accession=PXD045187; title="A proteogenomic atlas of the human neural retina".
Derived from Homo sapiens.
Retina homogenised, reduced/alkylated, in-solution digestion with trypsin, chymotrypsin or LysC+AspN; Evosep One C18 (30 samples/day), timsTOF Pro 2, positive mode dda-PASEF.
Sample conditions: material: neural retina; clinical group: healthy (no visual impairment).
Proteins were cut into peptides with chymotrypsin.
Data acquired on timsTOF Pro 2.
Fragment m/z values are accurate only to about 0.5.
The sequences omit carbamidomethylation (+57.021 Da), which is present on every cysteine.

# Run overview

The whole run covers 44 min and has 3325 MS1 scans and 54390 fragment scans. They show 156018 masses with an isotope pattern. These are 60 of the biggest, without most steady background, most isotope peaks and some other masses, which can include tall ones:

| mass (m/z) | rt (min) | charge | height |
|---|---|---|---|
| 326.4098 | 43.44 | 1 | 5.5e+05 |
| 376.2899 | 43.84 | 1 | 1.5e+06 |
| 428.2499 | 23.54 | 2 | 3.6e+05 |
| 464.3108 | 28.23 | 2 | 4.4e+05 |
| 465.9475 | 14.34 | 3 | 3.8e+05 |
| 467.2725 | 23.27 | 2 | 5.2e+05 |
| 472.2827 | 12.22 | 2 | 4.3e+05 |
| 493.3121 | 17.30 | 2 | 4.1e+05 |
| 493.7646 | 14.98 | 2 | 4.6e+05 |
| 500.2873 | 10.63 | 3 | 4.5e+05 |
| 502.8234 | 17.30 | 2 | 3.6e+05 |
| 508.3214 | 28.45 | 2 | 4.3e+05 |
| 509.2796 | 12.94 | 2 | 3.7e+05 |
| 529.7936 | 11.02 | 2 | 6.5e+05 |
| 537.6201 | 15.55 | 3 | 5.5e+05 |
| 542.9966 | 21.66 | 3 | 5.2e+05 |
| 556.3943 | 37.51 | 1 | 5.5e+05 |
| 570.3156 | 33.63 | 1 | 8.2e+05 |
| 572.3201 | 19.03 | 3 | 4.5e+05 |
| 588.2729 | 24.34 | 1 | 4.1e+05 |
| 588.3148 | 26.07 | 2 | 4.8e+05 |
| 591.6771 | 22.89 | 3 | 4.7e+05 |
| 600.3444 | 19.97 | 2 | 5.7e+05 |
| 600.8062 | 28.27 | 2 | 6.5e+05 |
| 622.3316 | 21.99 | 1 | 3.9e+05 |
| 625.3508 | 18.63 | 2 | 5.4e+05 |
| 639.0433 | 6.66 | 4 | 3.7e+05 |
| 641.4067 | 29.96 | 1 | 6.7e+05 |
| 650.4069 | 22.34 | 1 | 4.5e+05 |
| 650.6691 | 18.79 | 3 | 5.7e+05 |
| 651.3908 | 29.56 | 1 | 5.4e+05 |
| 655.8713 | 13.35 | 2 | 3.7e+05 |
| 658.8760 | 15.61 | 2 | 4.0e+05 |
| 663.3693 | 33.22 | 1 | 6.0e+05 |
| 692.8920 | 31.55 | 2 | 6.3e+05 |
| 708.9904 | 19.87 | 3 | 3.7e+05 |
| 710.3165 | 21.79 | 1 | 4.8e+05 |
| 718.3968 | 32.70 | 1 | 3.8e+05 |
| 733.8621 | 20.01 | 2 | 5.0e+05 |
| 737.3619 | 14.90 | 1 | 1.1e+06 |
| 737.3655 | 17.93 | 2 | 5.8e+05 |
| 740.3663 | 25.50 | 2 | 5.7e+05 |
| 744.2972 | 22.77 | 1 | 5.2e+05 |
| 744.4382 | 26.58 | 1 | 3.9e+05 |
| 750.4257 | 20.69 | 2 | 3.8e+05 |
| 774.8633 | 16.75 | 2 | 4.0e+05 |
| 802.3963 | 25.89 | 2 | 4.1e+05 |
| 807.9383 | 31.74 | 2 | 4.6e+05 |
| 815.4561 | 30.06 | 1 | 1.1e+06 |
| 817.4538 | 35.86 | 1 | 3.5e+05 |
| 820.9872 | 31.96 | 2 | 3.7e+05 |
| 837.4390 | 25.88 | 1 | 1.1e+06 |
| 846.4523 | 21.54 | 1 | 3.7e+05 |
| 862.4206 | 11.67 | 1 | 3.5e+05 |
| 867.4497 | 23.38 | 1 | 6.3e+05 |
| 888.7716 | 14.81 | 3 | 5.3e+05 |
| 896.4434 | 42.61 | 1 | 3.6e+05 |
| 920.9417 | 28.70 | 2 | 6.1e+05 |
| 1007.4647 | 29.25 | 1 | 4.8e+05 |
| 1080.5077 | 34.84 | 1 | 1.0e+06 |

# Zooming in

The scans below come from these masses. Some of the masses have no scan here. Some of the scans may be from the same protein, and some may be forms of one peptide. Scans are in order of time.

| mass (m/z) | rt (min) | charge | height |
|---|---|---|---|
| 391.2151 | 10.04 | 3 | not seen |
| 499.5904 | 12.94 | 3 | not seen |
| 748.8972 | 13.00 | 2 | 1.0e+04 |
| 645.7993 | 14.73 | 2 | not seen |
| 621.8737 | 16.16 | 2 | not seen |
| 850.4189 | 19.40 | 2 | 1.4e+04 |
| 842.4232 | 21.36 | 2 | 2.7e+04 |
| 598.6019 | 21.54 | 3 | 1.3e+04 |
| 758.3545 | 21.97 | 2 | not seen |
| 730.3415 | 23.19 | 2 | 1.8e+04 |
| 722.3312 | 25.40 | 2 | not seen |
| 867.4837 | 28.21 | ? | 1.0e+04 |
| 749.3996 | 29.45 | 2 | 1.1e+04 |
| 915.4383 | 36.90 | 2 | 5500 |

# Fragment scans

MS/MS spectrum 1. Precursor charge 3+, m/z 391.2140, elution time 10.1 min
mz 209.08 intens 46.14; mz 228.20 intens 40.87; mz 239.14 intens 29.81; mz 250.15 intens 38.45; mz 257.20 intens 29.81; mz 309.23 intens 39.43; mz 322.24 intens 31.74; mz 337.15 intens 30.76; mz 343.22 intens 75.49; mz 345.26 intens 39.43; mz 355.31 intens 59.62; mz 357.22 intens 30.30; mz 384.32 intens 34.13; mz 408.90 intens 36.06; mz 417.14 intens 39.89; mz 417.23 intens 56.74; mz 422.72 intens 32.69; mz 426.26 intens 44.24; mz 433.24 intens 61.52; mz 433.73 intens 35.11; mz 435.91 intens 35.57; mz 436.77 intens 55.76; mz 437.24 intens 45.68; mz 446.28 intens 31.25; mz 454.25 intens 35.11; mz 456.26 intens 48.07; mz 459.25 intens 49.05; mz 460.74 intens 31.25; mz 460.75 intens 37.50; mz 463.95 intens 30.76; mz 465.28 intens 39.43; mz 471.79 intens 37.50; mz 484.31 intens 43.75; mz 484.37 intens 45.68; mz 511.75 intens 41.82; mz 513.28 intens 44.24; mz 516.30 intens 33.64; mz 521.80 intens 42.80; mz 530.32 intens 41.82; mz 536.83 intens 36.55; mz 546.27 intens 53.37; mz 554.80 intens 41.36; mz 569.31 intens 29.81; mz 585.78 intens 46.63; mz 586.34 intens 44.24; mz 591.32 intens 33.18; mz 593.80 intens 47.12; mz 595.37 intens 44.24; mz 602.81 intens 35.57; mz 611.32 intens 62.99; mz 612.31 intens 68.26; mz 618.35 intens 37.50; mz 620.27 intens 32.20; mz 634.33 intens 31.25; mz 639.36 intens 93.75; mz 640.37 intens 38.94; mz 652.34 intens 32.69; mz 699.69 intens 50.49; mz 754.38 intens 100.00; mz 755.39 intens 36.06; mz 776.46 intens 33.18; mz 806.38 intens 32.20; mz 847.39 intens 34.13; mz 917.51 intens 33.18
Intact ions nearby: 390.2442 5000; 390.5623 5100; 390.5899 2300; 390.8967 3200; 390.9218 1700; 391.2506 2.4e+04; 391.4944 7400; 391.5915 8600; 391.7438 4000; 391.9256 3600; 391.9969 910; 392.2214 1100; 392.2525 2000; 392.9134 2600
Call: no reliable match

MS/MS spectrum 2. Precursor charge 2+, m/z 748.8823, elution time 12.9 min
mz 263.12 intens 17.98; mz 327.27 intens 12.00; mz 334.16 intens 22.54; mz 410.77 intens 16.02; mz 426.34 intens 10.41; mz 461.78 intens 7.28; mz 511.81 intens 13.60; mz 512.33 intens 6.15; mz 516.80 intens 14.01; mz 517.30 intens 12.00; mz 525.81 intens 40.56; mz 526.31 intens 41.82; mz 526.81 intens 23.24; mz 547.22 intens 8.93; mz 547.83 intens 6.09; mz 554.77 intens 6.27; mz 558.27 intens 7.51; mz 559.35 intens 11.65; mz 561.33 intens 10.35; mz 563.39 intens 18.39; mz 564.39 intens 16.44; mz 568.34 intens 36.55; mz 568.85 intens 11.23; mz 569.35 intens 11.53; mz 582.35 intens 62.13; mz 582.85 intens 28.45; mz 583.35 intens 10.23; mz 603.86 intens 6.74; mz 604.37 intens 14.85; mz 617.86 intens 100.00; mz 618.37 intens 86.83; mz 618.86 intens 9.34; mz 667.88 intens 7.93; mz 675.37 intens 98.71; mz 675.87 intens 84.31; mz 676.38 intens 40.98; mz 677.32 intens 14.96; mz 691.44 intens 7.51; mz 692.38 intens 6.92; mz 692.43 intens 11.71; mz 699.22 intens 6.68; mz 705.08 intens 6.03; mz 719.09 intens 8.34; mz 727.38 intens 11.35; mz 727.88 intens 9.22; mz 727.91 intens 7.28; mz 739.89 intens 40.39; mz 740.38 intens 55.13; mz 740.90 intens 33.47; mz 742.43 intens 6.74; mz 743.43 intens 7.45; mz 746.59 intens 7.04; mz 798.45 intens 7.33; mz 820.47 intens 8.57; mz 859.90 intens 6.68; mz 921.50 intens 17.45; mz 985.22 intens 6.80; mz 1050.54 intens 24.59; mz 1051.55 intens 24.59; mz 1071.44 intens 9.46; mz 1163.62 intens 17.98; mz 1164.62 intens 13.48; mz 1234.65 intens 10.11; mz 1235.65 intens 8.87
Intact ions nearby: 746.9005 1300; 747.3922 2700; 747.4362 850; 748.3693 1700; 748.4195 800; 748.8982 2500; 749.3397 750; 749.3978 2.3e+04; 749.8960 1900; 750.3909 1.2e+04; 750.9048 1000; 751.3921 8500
Call: KVVVHQETEIADE
Confidence: 0.99
Next best: none
Protein: Protein 4.1 (EPB41, P11171)
Annotated peaks: 263.12 = y2; 334.16 = y3; 677.32 = y6; 1071.44 = y9; 327.27 = b3; 426.34 = b4; 563.39 = b5; 691.44 = b6; 820.47 = b7; 410.77 = b7++; 921.50 = b8; 1050.54 = b9; 525.81 = b9++; 1163.62 = b10; 582.35 = b10++; 1234.65 = b11; 617.86 = b11++; 675.37 = b12++; 558.27 = y5-H2O; 739.89 = p-H2O++; 1164.62 = b10 M+1; 1235.65 = b11 M+1

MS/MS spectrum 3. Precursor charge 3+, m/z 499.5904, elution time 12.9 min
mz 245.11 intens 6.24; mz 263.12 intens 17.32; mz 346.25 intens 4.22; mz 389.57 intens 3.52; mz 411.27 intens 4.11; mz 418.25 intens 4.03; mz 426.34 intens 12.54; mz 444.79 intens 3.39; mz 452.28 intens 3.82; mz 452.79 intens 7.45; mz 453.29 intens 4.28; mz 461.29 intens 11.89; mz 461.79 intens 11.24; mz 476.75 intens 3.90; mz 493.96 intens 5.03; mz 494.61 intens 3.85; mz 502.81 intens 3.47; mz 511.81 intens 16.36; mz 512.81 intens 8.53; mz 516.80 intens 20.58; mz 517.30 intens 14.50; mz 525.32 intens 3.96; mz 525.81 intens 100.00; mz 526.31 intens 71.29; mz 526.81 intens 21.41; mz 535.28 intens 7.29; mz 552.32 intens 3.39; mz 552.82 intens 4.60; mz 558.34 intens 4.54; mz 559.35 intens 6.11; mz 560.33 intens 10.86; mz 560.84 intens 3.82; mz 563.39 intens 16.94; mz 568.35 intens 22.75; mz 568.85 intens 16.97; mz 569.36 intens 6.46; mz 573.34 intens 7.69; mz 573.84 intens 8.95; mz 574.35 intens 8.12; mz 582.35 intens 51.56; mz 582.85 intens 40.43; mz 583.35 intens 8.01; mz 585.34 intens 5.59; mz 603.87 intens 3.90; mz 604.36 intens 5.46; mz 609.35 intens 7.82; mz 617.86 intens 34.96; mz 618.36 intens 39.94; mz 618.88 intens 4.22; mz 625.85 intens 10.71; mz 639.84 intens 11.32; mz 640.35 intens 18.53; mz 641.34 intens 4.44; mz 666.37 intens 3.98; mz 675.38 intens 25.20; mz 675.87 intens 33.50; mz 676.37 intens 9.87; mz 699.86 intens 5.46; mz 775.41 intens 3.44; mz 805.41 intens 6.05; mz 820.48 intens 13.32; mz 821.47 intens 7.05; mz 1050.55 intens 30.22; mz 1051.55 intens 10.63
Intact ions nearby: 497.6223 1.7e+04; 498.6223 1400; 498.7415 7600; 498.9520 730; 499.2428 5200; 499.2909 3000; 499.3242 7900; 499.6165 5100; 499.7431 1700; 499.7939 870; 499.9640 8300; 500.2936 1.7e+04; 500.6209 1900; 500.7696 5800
Same neutral mass as scan 2, in a different charge state and at about the same time. Shared peaks include that scan's b5, b7, b9, b9++, b10++, b11++, b12++ and y2.
Call: KVVVHQETEIADE
Confidence: 0.99
Next best: none
Protein: Protein 4.1 (EPB41, P11171)
Annotated peaks: 263.12 = y2; 426.34 = b4; 563.39 = b5; 346.25 = b6++; 820.48 = b7; 461.29 = b8++; 1050.55 = b9; 525.81 = b9++; 582.35 = b10++; 617.86 = b11++; 675.38 = b12++; 245.11 = y2-H2O; 558.34 = y5-H2O; 452.28 = b8-H2O++; 516.80 = b9-H2O++; 821.47 = b7 M+1; 1051.55 = b9 M+1

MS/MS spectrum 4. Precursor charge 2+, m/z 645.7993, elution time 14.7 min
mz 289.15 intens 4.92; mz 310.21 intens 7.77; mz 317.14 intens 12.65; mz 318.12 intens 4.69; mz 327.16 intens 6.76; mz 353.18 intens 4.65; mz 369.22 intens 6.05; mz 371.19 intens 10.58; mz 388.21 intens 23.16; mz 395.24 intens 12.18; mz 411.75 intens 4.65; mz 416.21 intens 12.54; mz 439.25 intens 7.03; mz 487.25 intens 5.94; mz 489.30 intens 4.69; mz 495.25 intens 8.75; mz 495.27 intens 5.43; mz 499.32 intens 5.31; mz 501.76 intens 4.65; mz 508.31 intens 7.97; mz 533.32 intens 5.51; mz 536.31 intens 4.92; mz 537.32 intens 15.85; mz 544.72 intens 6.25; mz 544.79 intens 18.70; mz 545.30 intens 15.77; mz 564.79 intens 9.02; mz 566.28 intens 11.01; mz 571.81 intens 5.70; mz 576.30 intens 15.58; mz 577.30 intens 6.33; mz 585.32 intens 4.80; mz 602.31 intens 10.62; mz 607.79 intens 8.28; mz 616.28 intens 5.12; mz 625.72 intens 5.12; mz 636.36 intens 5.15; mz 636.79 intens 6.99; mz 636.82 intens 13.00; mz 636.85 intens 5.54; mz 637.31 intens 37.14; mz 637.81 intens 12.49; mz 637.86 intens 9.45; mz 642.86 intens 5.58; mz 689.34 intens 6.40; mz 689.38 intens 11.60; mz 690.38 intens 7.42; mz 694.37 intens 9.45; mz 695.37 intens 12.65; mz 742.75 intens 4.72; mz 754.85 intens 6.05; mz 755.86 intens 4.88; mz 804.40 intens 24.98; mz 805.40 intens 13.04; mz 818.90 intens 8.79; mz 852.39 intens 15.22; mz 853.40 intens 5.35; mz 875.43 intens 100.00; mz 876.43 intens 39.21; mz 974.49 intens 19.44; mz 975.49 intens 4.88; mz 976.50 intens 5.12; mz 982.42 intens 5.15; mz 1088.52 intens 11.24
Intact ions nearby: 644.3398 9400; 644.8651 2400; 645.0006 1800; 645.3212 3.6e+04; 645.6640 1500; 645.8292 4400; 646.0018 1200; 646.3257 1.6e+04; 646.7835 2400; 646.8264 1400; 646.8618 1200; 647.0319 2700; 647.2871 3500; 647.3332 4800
Call: SDNVADLHEKY
Confidence: 0.99
Next best: none
Protein: Proteasome subunit beta type-5 (PSMB5, P28074)
Annotated peaks: 310.21 = y2; 439.25 = y3; 576.30 = y4; 689.38 = y5; 804.40 = y6; 875.43 = y7; 974.49 = y8; 1088.52 = y9; 544.79 = y9++; 317.14 = b3; 416.21 = b4; 487.25 = b5; 852.39 = b8; 585.32 = b6-NH3; 289.15 = a3; 388.21 = a4; 602.31 = b6 or y10++; 636.82 = p-H2O++; 577.30 = y4 M+1; 805.40 = y6 M+1; 853.40 = b8 M+1; 876.43 = y7 M+1; 975.49 = y8 M+1

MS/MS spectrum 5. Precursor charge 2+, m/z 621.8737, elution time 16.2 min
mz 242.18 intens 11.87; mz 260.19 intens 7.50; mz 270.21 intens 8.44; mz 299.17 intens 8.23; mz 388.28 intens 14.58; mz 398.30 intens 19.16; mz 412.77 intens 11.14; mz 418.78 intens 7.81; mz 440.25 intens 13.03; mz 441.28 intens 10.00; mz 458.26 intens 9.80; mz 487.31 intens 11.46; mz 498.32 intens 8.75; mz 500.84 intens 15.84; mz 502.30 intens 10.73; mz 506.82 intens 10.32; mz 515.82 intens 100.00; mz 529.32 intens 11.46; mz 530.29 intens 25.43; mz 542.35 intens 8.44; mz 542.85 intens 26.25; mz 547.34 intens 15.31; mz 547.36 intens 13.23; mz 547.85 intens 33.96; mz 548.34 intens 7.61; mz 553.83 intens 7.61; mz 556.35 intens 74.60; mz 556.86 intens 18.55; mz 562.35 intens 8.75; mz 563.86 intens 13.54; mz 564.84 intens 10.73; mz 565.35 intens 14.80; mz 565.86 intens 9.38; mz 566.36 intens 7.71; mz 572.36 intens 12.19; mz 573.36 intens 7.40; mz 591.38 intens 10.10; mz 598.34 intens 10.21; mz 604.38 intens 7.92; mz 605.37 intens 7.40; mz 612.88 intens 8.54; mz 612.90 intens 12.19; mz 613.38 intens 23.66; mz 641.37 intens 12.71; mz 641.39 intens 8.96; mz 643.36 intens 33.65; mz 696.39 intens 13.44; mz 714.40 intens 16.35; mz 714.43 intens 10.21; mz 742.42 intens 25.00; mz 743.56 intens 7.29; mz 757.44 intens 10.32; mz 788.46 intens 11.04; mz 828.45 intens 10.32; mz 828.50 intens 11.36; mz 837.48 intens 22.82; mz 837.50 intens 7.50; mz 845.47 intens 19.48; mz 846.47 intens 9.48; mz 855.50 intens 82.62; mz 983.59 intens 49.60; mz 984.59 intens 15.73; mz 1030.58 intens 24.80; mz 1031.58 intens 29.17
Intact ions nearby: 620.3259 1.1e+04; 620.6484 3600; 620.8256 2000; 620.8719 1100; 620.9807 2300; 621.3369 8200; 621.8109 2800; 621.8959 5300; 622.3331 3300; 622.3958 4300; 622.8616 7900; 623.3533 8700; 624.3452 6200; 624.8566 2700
Call: VIGKGGETIKQL
Confidence: 0.99
Next best: none
Protein: Far upstream element-binding protein 1 (FUBP1, Q96AE4) (or a close relative)
Annotated peaks: 260.19 = y2; 388.28 = y3; 788.46 = y7; 845.47 = y8; 487.31 = y9++; 1030.58 = y10; 515.82 = y10++; 572.36 = y11++; 270.21 = b3; 398.30 = b4; 641.37 = b7; 742.42 = b8; 855.50 = b9; 983.59 = b10; 556.35 = b11++; 828.45 = y8-NH3; 837.48 = b9-H2O; 242.18 = a3 or y2-H2O; 714.40 = y6-NH3 or a8; 612.90 = p-H2O++; 743.56 = b8 M+1; 846.47 = y8 M+1; 984.59 = b10 M+1

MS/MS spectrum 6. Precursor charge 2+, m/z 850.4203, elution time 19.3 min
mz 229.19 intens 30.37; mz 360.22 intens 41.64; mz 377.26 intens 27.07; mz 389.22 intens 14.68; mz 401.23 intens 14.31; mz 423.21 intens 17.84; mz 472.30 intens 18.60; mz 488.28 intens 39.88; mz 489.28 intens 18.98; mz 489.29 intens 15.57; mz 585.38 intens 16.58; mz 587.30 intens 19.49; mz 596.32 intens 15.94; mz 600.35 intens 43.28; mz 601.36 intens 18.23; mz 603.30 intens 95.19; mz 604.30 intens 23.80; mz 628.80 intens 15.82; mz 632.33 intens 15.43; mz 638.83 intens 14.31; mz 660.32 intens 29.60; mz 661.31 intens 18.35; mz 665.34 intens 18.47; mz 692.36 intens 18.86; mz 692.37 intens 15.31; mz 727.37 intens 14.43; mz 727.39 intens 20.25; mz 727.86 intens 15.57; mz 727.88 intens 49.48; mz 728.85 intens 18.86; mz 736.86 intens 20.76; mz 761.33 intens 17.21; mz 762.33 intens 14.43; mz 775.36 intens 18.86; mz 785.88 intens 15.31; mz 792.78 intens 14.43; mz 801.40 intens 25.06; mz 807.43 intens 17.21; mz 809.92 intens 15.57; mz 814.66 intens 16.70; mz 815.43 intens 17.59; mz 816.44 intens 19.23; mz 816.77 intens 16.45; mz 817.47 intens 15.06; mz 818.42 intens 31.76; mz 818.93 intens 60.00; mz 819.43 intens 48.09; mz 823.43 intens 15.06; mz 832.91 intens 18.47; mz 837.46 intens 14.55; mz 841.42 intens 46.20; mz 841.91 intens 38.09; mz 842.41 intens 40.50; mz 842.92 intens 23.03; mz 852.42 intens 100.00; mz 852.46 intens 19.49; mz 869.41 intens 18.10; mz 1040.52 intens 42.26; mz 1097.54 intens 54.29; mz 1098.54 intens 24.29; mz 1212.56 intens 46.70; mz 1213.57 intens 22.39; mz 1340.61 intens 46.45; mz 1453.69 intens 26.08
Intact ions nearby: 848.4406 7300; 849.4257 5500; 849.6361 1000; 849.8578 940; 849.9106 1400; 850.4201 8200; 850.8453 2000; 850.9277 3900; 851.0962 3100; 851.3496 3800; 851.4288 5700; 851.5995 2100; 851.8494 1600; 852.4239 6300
Call: VM[Oxidation]IQDGPQNTGADKPL
Confidence: 0.99
Next best: none
Protein: Far upstream element-binding protein 1 (FUBP1, Q96AE4)
Annotated peaks: 229.19 = y2; 472.30 = y4; 600.35 = y6; 815.43 = y8; 1040.52 = y10; 1097.54 = y11; 1212.56 = y12; 1340.61 = y13; 360.22 = b3; 488.28 = b4; 603.30 = b5; 660.32 = b6; 585.38 = b5-H2O; 632.33 = a6; 727.37 = y14++ or b14-H2O++; 1453.69 = y14 or b14-H2O; 841.42 = p-H2O++; 601.36 = y6 M+1; 604.30 = b5 M+1; 1098.54 = y11 M+1; 1213.57 = y12 M+1

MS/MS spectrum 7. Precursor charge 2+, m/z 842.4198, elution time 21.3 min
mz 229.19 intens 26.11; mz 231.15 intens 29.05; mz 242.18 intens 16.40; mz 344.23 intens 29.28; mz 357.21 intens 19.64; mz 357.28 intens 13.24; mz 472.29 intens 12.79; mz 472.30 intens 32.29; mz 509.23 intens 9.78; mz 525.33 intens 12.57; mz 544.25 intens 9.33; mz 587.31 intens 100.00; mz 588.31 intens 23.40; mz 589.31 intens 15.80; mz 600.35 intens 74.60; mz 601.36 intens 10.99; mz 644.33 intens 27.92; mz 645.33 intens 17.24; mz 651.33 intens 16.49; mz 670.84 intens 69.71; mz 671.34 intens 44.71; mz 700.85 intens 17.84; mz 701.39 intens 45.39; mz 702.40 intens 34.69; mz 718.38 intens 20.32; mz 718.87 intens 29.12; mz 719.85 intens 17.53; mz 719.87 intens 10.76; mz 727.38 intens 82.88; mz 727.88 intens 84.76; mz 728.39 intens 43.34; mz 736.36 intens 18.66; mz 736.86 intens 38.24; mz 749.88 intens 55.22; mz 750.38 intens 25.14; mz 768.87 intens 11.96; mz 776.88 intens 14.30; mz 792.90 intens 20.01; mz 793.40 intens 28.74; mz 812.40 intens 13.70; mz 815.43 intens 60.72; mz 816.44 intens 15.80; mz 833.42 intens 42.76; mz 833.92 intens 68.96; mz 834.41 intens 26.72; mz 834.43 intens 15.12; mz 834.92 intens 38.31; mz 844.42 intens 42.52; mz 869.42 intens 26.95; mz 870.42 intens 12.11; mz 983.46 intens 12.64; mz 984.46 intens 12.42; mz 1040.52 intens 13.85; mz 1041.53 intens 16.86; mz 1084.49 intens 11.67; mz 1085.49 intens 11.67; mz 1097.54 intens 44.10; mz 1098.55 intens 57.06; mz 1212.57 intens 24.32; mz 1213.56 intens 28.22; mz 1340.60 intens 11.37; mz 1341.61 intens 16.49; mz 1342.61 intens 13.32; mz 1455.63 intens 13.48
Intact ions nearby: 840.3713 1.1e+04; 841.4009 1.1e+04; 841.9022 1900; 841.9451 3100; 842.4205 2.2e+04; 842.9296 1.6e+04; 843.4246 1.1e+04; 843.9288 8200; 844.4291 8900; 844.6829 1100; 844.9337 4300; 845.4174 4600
Compared with scan 6, the neutral mass is about 16.00 Da lighter. The peaks in common include that scan's y2, y6, y8, y10, y11 and y13. Shifted by that mass: scan 6's b3 to 344.23, b5 to 587.31, b6 to 644.33.
Call: VMIQDGPQNTGADKPL
Confidence: 0.99
Next best: none
Protein: Far upstream element-binding protein 1 (FUBP1, Q96AE4)
Annotated peaks: 229.19 = y2; 357.21 = y3; 600.35 = y6; 701.39 = y7; 815.43 = y8; 1040.52 = y10; 1097.54 = y11; 1340.60 = y13; 670.84 = y13++; 727.38 = y14++; 792.90 = y15++; 231.15 = b2; 344.23 = b3; 587.31 = b5; 644.33 = b6; 869.42 = b8; 983.46 = b9; 1084.49 = b10; 1455.63 = b14; 776.88 = b15++; 525.33 = y5-H2O; 472.29 = b4 or y4; 1212.57 = y12 or b12; 833.42 = p-H2O++; 588.31 = b5 M+1; 601.36 = y6 M+1; 816.44 = y8 M+1; 870.42 = b8 M+1

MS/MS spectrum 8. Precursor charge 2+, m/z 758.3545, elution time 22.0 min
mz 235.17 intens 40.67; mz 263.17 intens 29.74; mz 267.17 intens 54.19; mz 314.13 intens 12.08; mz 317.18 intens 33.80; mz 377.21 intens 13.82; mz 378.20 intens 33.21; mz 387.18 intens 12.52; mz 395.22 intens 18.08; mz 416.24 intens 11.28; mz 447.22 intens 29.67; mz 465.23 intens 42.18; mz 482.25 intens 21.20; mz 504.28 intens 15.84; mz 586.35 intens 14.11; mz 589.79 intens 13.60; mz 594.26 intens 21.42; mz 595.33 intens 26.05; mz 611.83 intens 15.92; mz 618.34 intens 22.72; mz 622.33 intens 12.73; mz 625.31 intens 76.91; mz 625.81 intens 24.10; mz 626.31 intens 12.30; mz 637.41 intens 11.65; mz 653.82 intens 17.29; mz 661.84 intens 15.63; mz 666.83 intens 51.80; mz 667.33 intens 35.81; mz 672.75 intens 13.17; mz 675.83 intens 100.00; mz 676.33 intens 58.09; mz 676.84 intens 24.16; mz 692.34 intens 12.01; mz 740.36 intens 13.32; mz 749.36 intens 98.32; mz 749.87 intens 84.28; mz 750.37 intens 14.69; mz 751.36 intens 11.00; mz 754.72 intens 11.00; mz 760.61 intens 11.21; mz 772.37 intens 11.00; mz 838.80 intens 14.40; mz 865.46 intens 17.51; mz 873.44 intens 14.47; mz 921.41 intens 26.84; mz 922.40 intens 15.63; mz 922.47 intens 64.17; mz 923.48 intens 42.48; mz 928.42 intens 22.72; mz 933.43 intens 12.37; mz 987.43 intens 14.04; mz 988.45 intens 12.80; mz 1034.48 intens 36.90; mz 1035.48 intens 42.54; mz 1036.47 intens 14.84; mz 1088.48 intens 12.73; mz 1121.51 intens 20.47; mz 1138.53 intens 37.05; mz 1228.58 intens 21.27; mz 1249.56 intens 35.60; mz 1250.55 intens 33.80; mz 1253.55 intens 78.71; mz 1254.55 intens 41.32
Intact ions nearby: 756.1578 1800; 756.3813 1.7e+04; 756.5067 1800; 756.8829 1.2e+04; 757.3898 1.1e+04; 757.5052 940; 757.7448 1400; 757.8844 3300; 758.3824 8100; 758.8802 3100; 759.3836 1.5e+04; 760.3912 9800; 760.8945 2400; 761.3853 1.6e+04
Call: YVDSEGNRISGATF
Confidence: 0.99
Next best: none
Protein: Proteasome subunit beta type-5 (PSMB5, P28074)
Annotated peaks: 267.17 = y2; 395.22 = y4; 482.25 = y5; 595.33 = y6; 865.46 = y8; 922.47 = y9; 1138.53 = y11; 1253.55 = y12; 263.17 = b2; 378.20 = b3; 465.23 = b4; 594.26 = b5; 921.41 = b8; 1034.48 = b9; 1121.51 = b10; 589.79 = b11++; 1249.56 = b12; 625.31 = b12++; 675.83 = b13++; 377.21 = y4-H2O; 447.22 = b4-H2O; 235.17 = a2; 749.36 = p-H2O++; 923.48 = y9 M+1; 1250.55 = b12 M+1; 1254.55 = y12 M+1

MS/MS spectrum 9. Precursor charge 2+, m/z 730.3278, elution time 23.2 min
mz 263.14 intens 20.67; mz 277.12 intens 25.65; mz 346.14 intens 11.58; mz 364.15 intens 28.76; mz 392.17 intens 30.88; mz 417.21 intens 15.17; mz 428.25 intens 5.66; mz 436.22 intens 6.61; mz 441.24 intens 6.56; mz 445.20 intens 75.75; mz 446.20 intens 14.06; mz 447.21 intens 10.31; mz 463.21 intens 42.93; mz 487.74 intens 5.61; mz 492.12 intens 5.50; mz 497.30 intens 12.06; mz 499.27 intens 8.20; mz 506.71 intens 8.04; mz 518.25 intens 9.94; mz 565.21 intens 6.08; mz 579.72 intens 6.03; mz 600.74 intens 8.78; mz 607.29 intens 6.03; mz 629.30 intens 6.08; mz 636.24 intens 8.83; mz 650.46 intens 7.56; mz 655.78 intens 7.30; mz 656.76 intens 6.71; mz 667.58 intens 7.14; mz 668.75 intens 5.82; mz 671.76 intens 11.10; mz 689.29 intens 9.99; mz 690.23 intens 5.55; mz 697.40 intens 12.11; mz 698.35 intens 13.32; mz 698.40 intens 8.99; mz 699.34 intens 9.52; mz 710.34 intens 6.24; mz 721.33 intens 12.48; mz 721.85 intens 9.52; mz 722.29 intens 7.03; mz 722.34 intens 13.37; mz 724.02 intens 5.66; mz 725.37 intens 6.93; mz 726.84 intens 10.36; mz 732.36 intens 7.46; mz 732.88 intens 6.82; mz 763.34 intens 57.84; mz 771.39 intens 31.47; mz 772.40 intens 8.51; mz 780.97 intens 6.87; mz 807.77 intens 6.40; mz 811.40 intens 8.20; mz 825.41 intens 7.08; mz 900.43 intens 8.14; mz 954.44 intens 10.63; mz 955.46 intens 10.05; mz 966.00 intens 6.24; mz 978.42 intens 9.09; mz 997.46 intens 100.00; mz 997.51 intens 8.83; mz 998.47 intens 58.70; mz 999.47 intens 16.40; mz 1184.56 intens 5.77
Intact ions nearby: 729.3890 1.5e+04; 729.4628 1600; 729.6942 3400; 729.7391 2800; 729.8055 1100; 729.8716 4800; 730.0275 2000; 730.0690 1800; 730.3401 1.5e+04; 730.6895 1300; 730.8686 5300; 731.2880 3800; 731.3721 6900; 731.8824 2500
Call: M[Oxidation]ESVPEPRPSEW
Confidence: 0.99
Next best: none
Protein: Protein 4.1 (EPB41, P11171)
Annotated peaks: 518.25 = y4; 771.39 = y6; 900.43 = y7; 997.46 = y8; 499.27 = y8++; 277.12 = b2; 364.15 = b3; 463.21 = b4; 689.29 = b6; 346.14 = b3-H2O; 445.20 = b4-H2O; 721.33 = p-H2O++; 446.20 = b4-H2O M+1; 690.23 = b6 M+1; 772.40 = y6 M+1

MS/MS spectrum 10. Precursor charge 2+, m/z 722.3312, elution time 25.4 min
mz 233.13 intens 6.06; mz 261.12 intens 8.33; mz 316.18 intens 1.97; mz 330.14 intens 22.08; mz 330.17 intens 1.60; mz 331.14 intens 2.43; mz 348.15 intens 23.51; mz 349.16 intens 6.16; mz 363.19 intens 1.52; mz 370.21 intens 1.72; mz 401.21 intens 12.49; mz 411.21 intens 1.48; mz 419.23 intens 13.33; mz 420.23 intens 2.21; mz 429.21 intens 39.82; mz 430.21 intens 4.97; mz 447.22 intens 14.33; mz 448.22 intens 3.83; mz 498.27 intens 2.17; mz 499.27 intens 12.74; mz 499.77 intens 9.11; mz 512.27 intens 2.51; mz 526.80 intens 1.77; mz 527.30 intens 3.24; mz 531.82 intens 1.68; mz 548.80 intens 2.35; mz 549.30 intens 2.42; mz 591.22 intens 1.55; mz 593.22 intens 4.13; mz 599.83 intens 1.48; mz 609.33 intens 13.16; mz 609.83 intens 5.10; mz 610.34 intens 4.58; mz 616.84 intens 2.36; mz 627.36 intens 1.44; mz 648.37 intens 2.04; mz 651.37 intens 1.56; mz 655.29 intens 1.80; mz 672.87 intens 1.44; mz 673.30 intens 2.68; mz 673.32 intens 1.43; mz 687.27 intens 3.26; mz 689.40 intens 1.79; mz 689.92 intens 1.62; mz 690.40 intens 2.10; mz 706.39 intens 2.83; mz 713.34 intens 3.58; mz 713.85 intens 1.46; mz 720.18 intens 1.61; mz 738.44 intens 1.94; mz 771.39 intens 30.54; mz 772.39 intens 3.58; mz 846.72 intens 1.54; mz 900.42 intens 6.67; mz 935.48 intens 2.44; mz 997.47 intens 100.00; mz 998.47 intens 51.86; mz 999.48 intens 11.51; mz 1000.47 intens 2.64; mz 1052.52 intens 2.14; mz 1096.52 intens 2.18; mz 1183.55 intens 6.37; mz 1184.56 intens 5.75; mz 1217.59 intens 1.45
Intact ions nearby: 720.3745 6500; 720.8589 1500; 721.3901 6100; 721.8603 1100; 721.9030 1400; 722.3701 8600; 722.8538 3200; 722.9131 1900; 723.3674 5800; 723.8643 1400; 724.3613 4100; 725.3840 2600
Compared with scan 9, the neutral mass is about 15.99 Da lighter. Shared peaks include scan 9's y6, y7, y8 and y8++. Shifted by that mass: that scan's b2 to 261.12, b3 to 348.15, b4 to 447.22, b6 to 673.30.
Call: MESVPEPRPSEW
Confidence: 0.99
Next best: none
Protein: Protein 4.1 (EPB41, P11171)
Annotated peaks: 771.39 = y6; 900.42 = y7; 997.47 = y8; 499.27 = y8++; 1096.52 = y9; 548.80 = y9++; 1183.55 = y10; 261.12 = b2; 348.15 = b3; 447.22 = b4; 673.30 = b6; 512.27 = b9++; 330.14 = b3-H2O; 429.21 = b4-H2O; 655.29 = b6-H2O; 233.13 = a2; 419.23 = a4; 713.34 = p-H2O++; 448.22 = b4 M+1; 772.39 = y6 M+1; 998.47 = y8 M+1; 1184.56 = y10 M+1

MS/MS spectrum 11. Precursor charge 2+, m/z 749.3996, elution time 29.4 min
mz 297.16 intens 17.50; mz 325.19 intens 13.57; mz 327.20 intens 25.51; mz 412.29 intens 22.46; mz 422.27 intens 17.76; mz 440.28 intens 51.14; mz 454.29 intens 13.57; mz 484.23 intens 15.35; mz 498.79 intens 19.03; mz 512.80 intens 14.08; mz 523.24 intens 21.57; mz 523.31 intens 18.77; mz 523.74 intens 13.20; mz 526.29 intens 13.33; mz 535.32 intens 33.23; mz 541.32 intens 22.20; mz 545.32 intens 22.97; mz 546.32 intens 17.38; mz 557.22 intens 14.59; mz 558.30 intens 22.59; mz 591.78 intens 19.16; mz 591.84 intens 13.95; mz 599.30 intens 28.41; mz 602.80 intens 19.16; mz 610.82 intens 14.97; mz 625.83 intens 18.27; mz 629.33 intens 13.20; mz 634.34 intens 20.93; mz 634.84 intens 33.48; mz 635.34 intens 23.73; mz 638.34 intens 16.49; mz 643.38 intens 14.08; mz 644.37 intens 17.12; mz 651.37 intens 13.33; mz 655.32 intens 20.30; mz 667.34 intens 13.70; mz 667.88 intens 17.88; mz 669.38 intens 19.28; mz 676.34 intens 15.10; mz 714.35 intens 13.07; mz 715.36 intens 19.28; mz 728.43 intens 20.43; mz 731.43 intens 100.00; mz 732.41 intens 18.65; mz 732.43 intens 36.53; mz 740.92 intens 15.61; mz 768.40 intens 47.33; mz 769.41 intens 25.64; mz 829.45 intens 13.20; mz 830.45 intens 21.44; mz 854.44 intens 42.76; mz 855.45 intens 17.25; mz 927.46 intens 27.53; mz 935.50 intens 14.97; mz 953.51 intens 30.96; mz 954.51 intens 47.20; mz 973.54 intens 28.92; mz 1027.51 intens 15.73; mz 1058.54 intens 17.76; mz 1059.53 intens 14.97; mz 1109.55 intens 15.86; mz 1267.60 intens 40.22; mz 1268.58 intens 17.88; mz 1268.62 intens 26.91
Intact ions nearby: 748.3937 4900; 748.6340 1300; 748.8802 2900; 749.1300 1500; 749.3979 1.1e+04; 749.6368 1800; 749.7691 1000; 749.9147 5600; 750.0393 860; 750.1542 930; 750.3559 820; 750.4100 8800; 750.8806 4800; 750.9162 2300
Call: SAPAITQGQVAEGGVL
Confidence: 0.90
Next best: none
Protein: Protein 4.1 (EPB41, P11171)
Annotated peaks: 545.32 = y6; 644.37 = y7; 829.45 = y9; 1058.54 = y11; 327.20 = b4; 440.28 = b5; 541.32 = b6; 669.38 = b7; 854.44 = b9; 953.51 = b10; 1267.60 = b14; 422.27 = b5-H2O; 523.24 = b6-H2O; 651.37 = b7-H2O; 935.50 = b10-H2O; 412.29 = a5; 855.45 = b9 M+1; 1059.53 = y11 M+1; 1268.58 = b14 M+1

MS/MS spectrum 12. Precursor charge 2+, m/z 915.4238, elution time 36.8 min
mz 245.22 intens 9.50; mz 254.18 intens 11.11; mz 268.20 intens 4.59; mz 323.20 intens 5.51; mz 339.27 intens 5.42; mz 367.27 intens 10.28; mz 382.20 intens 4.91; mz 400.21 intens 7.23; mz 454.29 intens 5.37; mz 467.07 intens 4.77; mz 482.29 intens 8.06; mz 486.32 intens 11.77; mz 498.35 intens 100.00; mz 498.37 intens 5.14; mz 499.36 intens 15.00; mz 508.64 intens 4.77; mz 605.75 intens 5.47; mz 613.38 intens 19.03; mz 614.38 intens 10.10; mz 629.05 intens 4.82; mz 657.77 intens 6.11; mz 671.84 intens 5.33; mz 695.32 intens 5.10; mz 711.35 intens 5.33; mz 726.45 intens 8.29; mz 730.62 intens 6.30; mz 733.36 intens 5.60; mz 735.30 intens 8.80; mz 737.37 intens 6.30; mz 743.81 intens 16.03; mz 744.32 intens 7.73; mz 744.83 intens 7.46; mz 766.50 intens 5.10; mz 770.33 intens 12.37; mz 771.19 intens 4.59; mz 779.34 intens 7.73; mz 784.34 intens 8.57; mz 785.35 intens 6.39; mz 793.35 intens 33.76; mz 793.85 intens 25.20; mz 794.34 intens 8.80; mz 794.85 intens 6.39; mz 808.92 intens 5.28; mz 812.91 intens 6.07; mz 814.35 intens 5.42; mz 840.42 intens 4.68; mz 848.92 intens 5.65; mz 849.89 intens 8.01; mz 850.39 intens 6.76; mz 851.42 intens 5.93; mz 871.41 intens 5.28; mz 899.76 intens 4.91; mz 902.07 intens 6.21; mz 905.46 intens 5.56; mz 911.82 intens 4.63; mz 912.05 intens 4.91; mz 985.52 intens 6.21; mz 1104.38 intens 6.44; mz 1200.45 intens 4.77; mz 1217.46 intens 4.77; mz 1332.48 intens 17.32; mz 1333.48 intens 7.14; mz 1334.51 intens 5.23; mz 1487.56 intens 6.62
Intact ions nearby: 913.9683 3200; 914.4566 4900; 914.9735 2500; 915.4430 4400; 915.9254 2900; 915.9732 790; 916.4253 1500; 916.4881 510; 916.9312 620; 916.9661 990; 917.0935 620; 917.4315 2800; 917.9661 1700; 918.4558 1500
Call: EAAQTDDNSGDLDPGVLL
Confidence: 0.90
Next best: none
Protein: Protein 4.1 (EPB41, P11171)
Annotated peaks: 245.22 = y2; 498.35 = y5; 613.38 = y6; 726.45 = y7; 985.52 = y10; 400.21 = b4; 1104.38 = b11; 1217.46 = b12; 1332.48 = b13; 254.18 = b3-H2O; 382.20 = b4-H2O; 1200.45 = b12-NH3; 614.38 = y6 M+1; 1333.48 = b13 M+1

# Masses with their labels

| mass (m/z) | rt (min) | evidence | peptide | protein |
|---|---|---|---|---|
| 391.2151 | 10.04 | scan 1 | unlabelled | - |
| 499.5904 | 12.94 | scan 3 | KVVVHQETEIADE | EPB41 |
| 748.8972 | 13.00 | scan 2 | KVVVHQETEIADE | EPB41 |
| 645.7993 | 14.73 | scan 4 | SDNVADLHEKY | PSMB5 |
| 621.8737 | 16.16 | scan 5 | VIGKGGETIKQL | FUBP1 (or a close relative) |
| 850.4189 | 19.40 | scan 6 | VM[Oxidation]IQDGPQNTGADKPL | FUBP1 |
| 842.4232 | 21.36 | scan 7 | VMIQDGPQNTGADKPL | FUBP1 |
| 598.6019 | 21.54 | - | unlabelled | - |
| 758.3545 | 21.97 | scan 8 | YVDSEGNRISGATF | PSMB5 |
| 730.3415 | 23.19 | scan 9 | M[Oxidation]ESVPEPRPSEW | EPB41 |
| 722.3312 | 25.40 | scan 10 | MESVPEPRPSEW | EPB41 |
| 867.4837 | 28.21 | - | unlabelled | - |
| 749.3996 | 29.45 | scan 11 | SAPAITQGQVAEGGVL | EPB41 |
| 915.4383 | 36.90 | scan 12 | EAAQTDDNSGDLDPGVLL | EPB41 |

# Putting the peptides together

- Scans 2, 3, 9, 10, 11 and 12: 4 peptides of Protein 4.1 (EPB41, P11171). These scans cover residues 560-575, 693-704, 768-785 and 852-864 of its 864 residues.
- Scans 4 and 8: 2 peptides of Proteasome subunit beta type-5 (PSMB5, P28074). These scans cover residues 172-185 and 248-258 of its 263 residues.
- Scans 5, 6 and 7: 2 peptides of Far upstream element-binding protein 1 (FUBP1, Q96AE4). These scans cover residues 200-211 and 220-235 of its 644 residues. 1 of the peptides could also come from a close relative.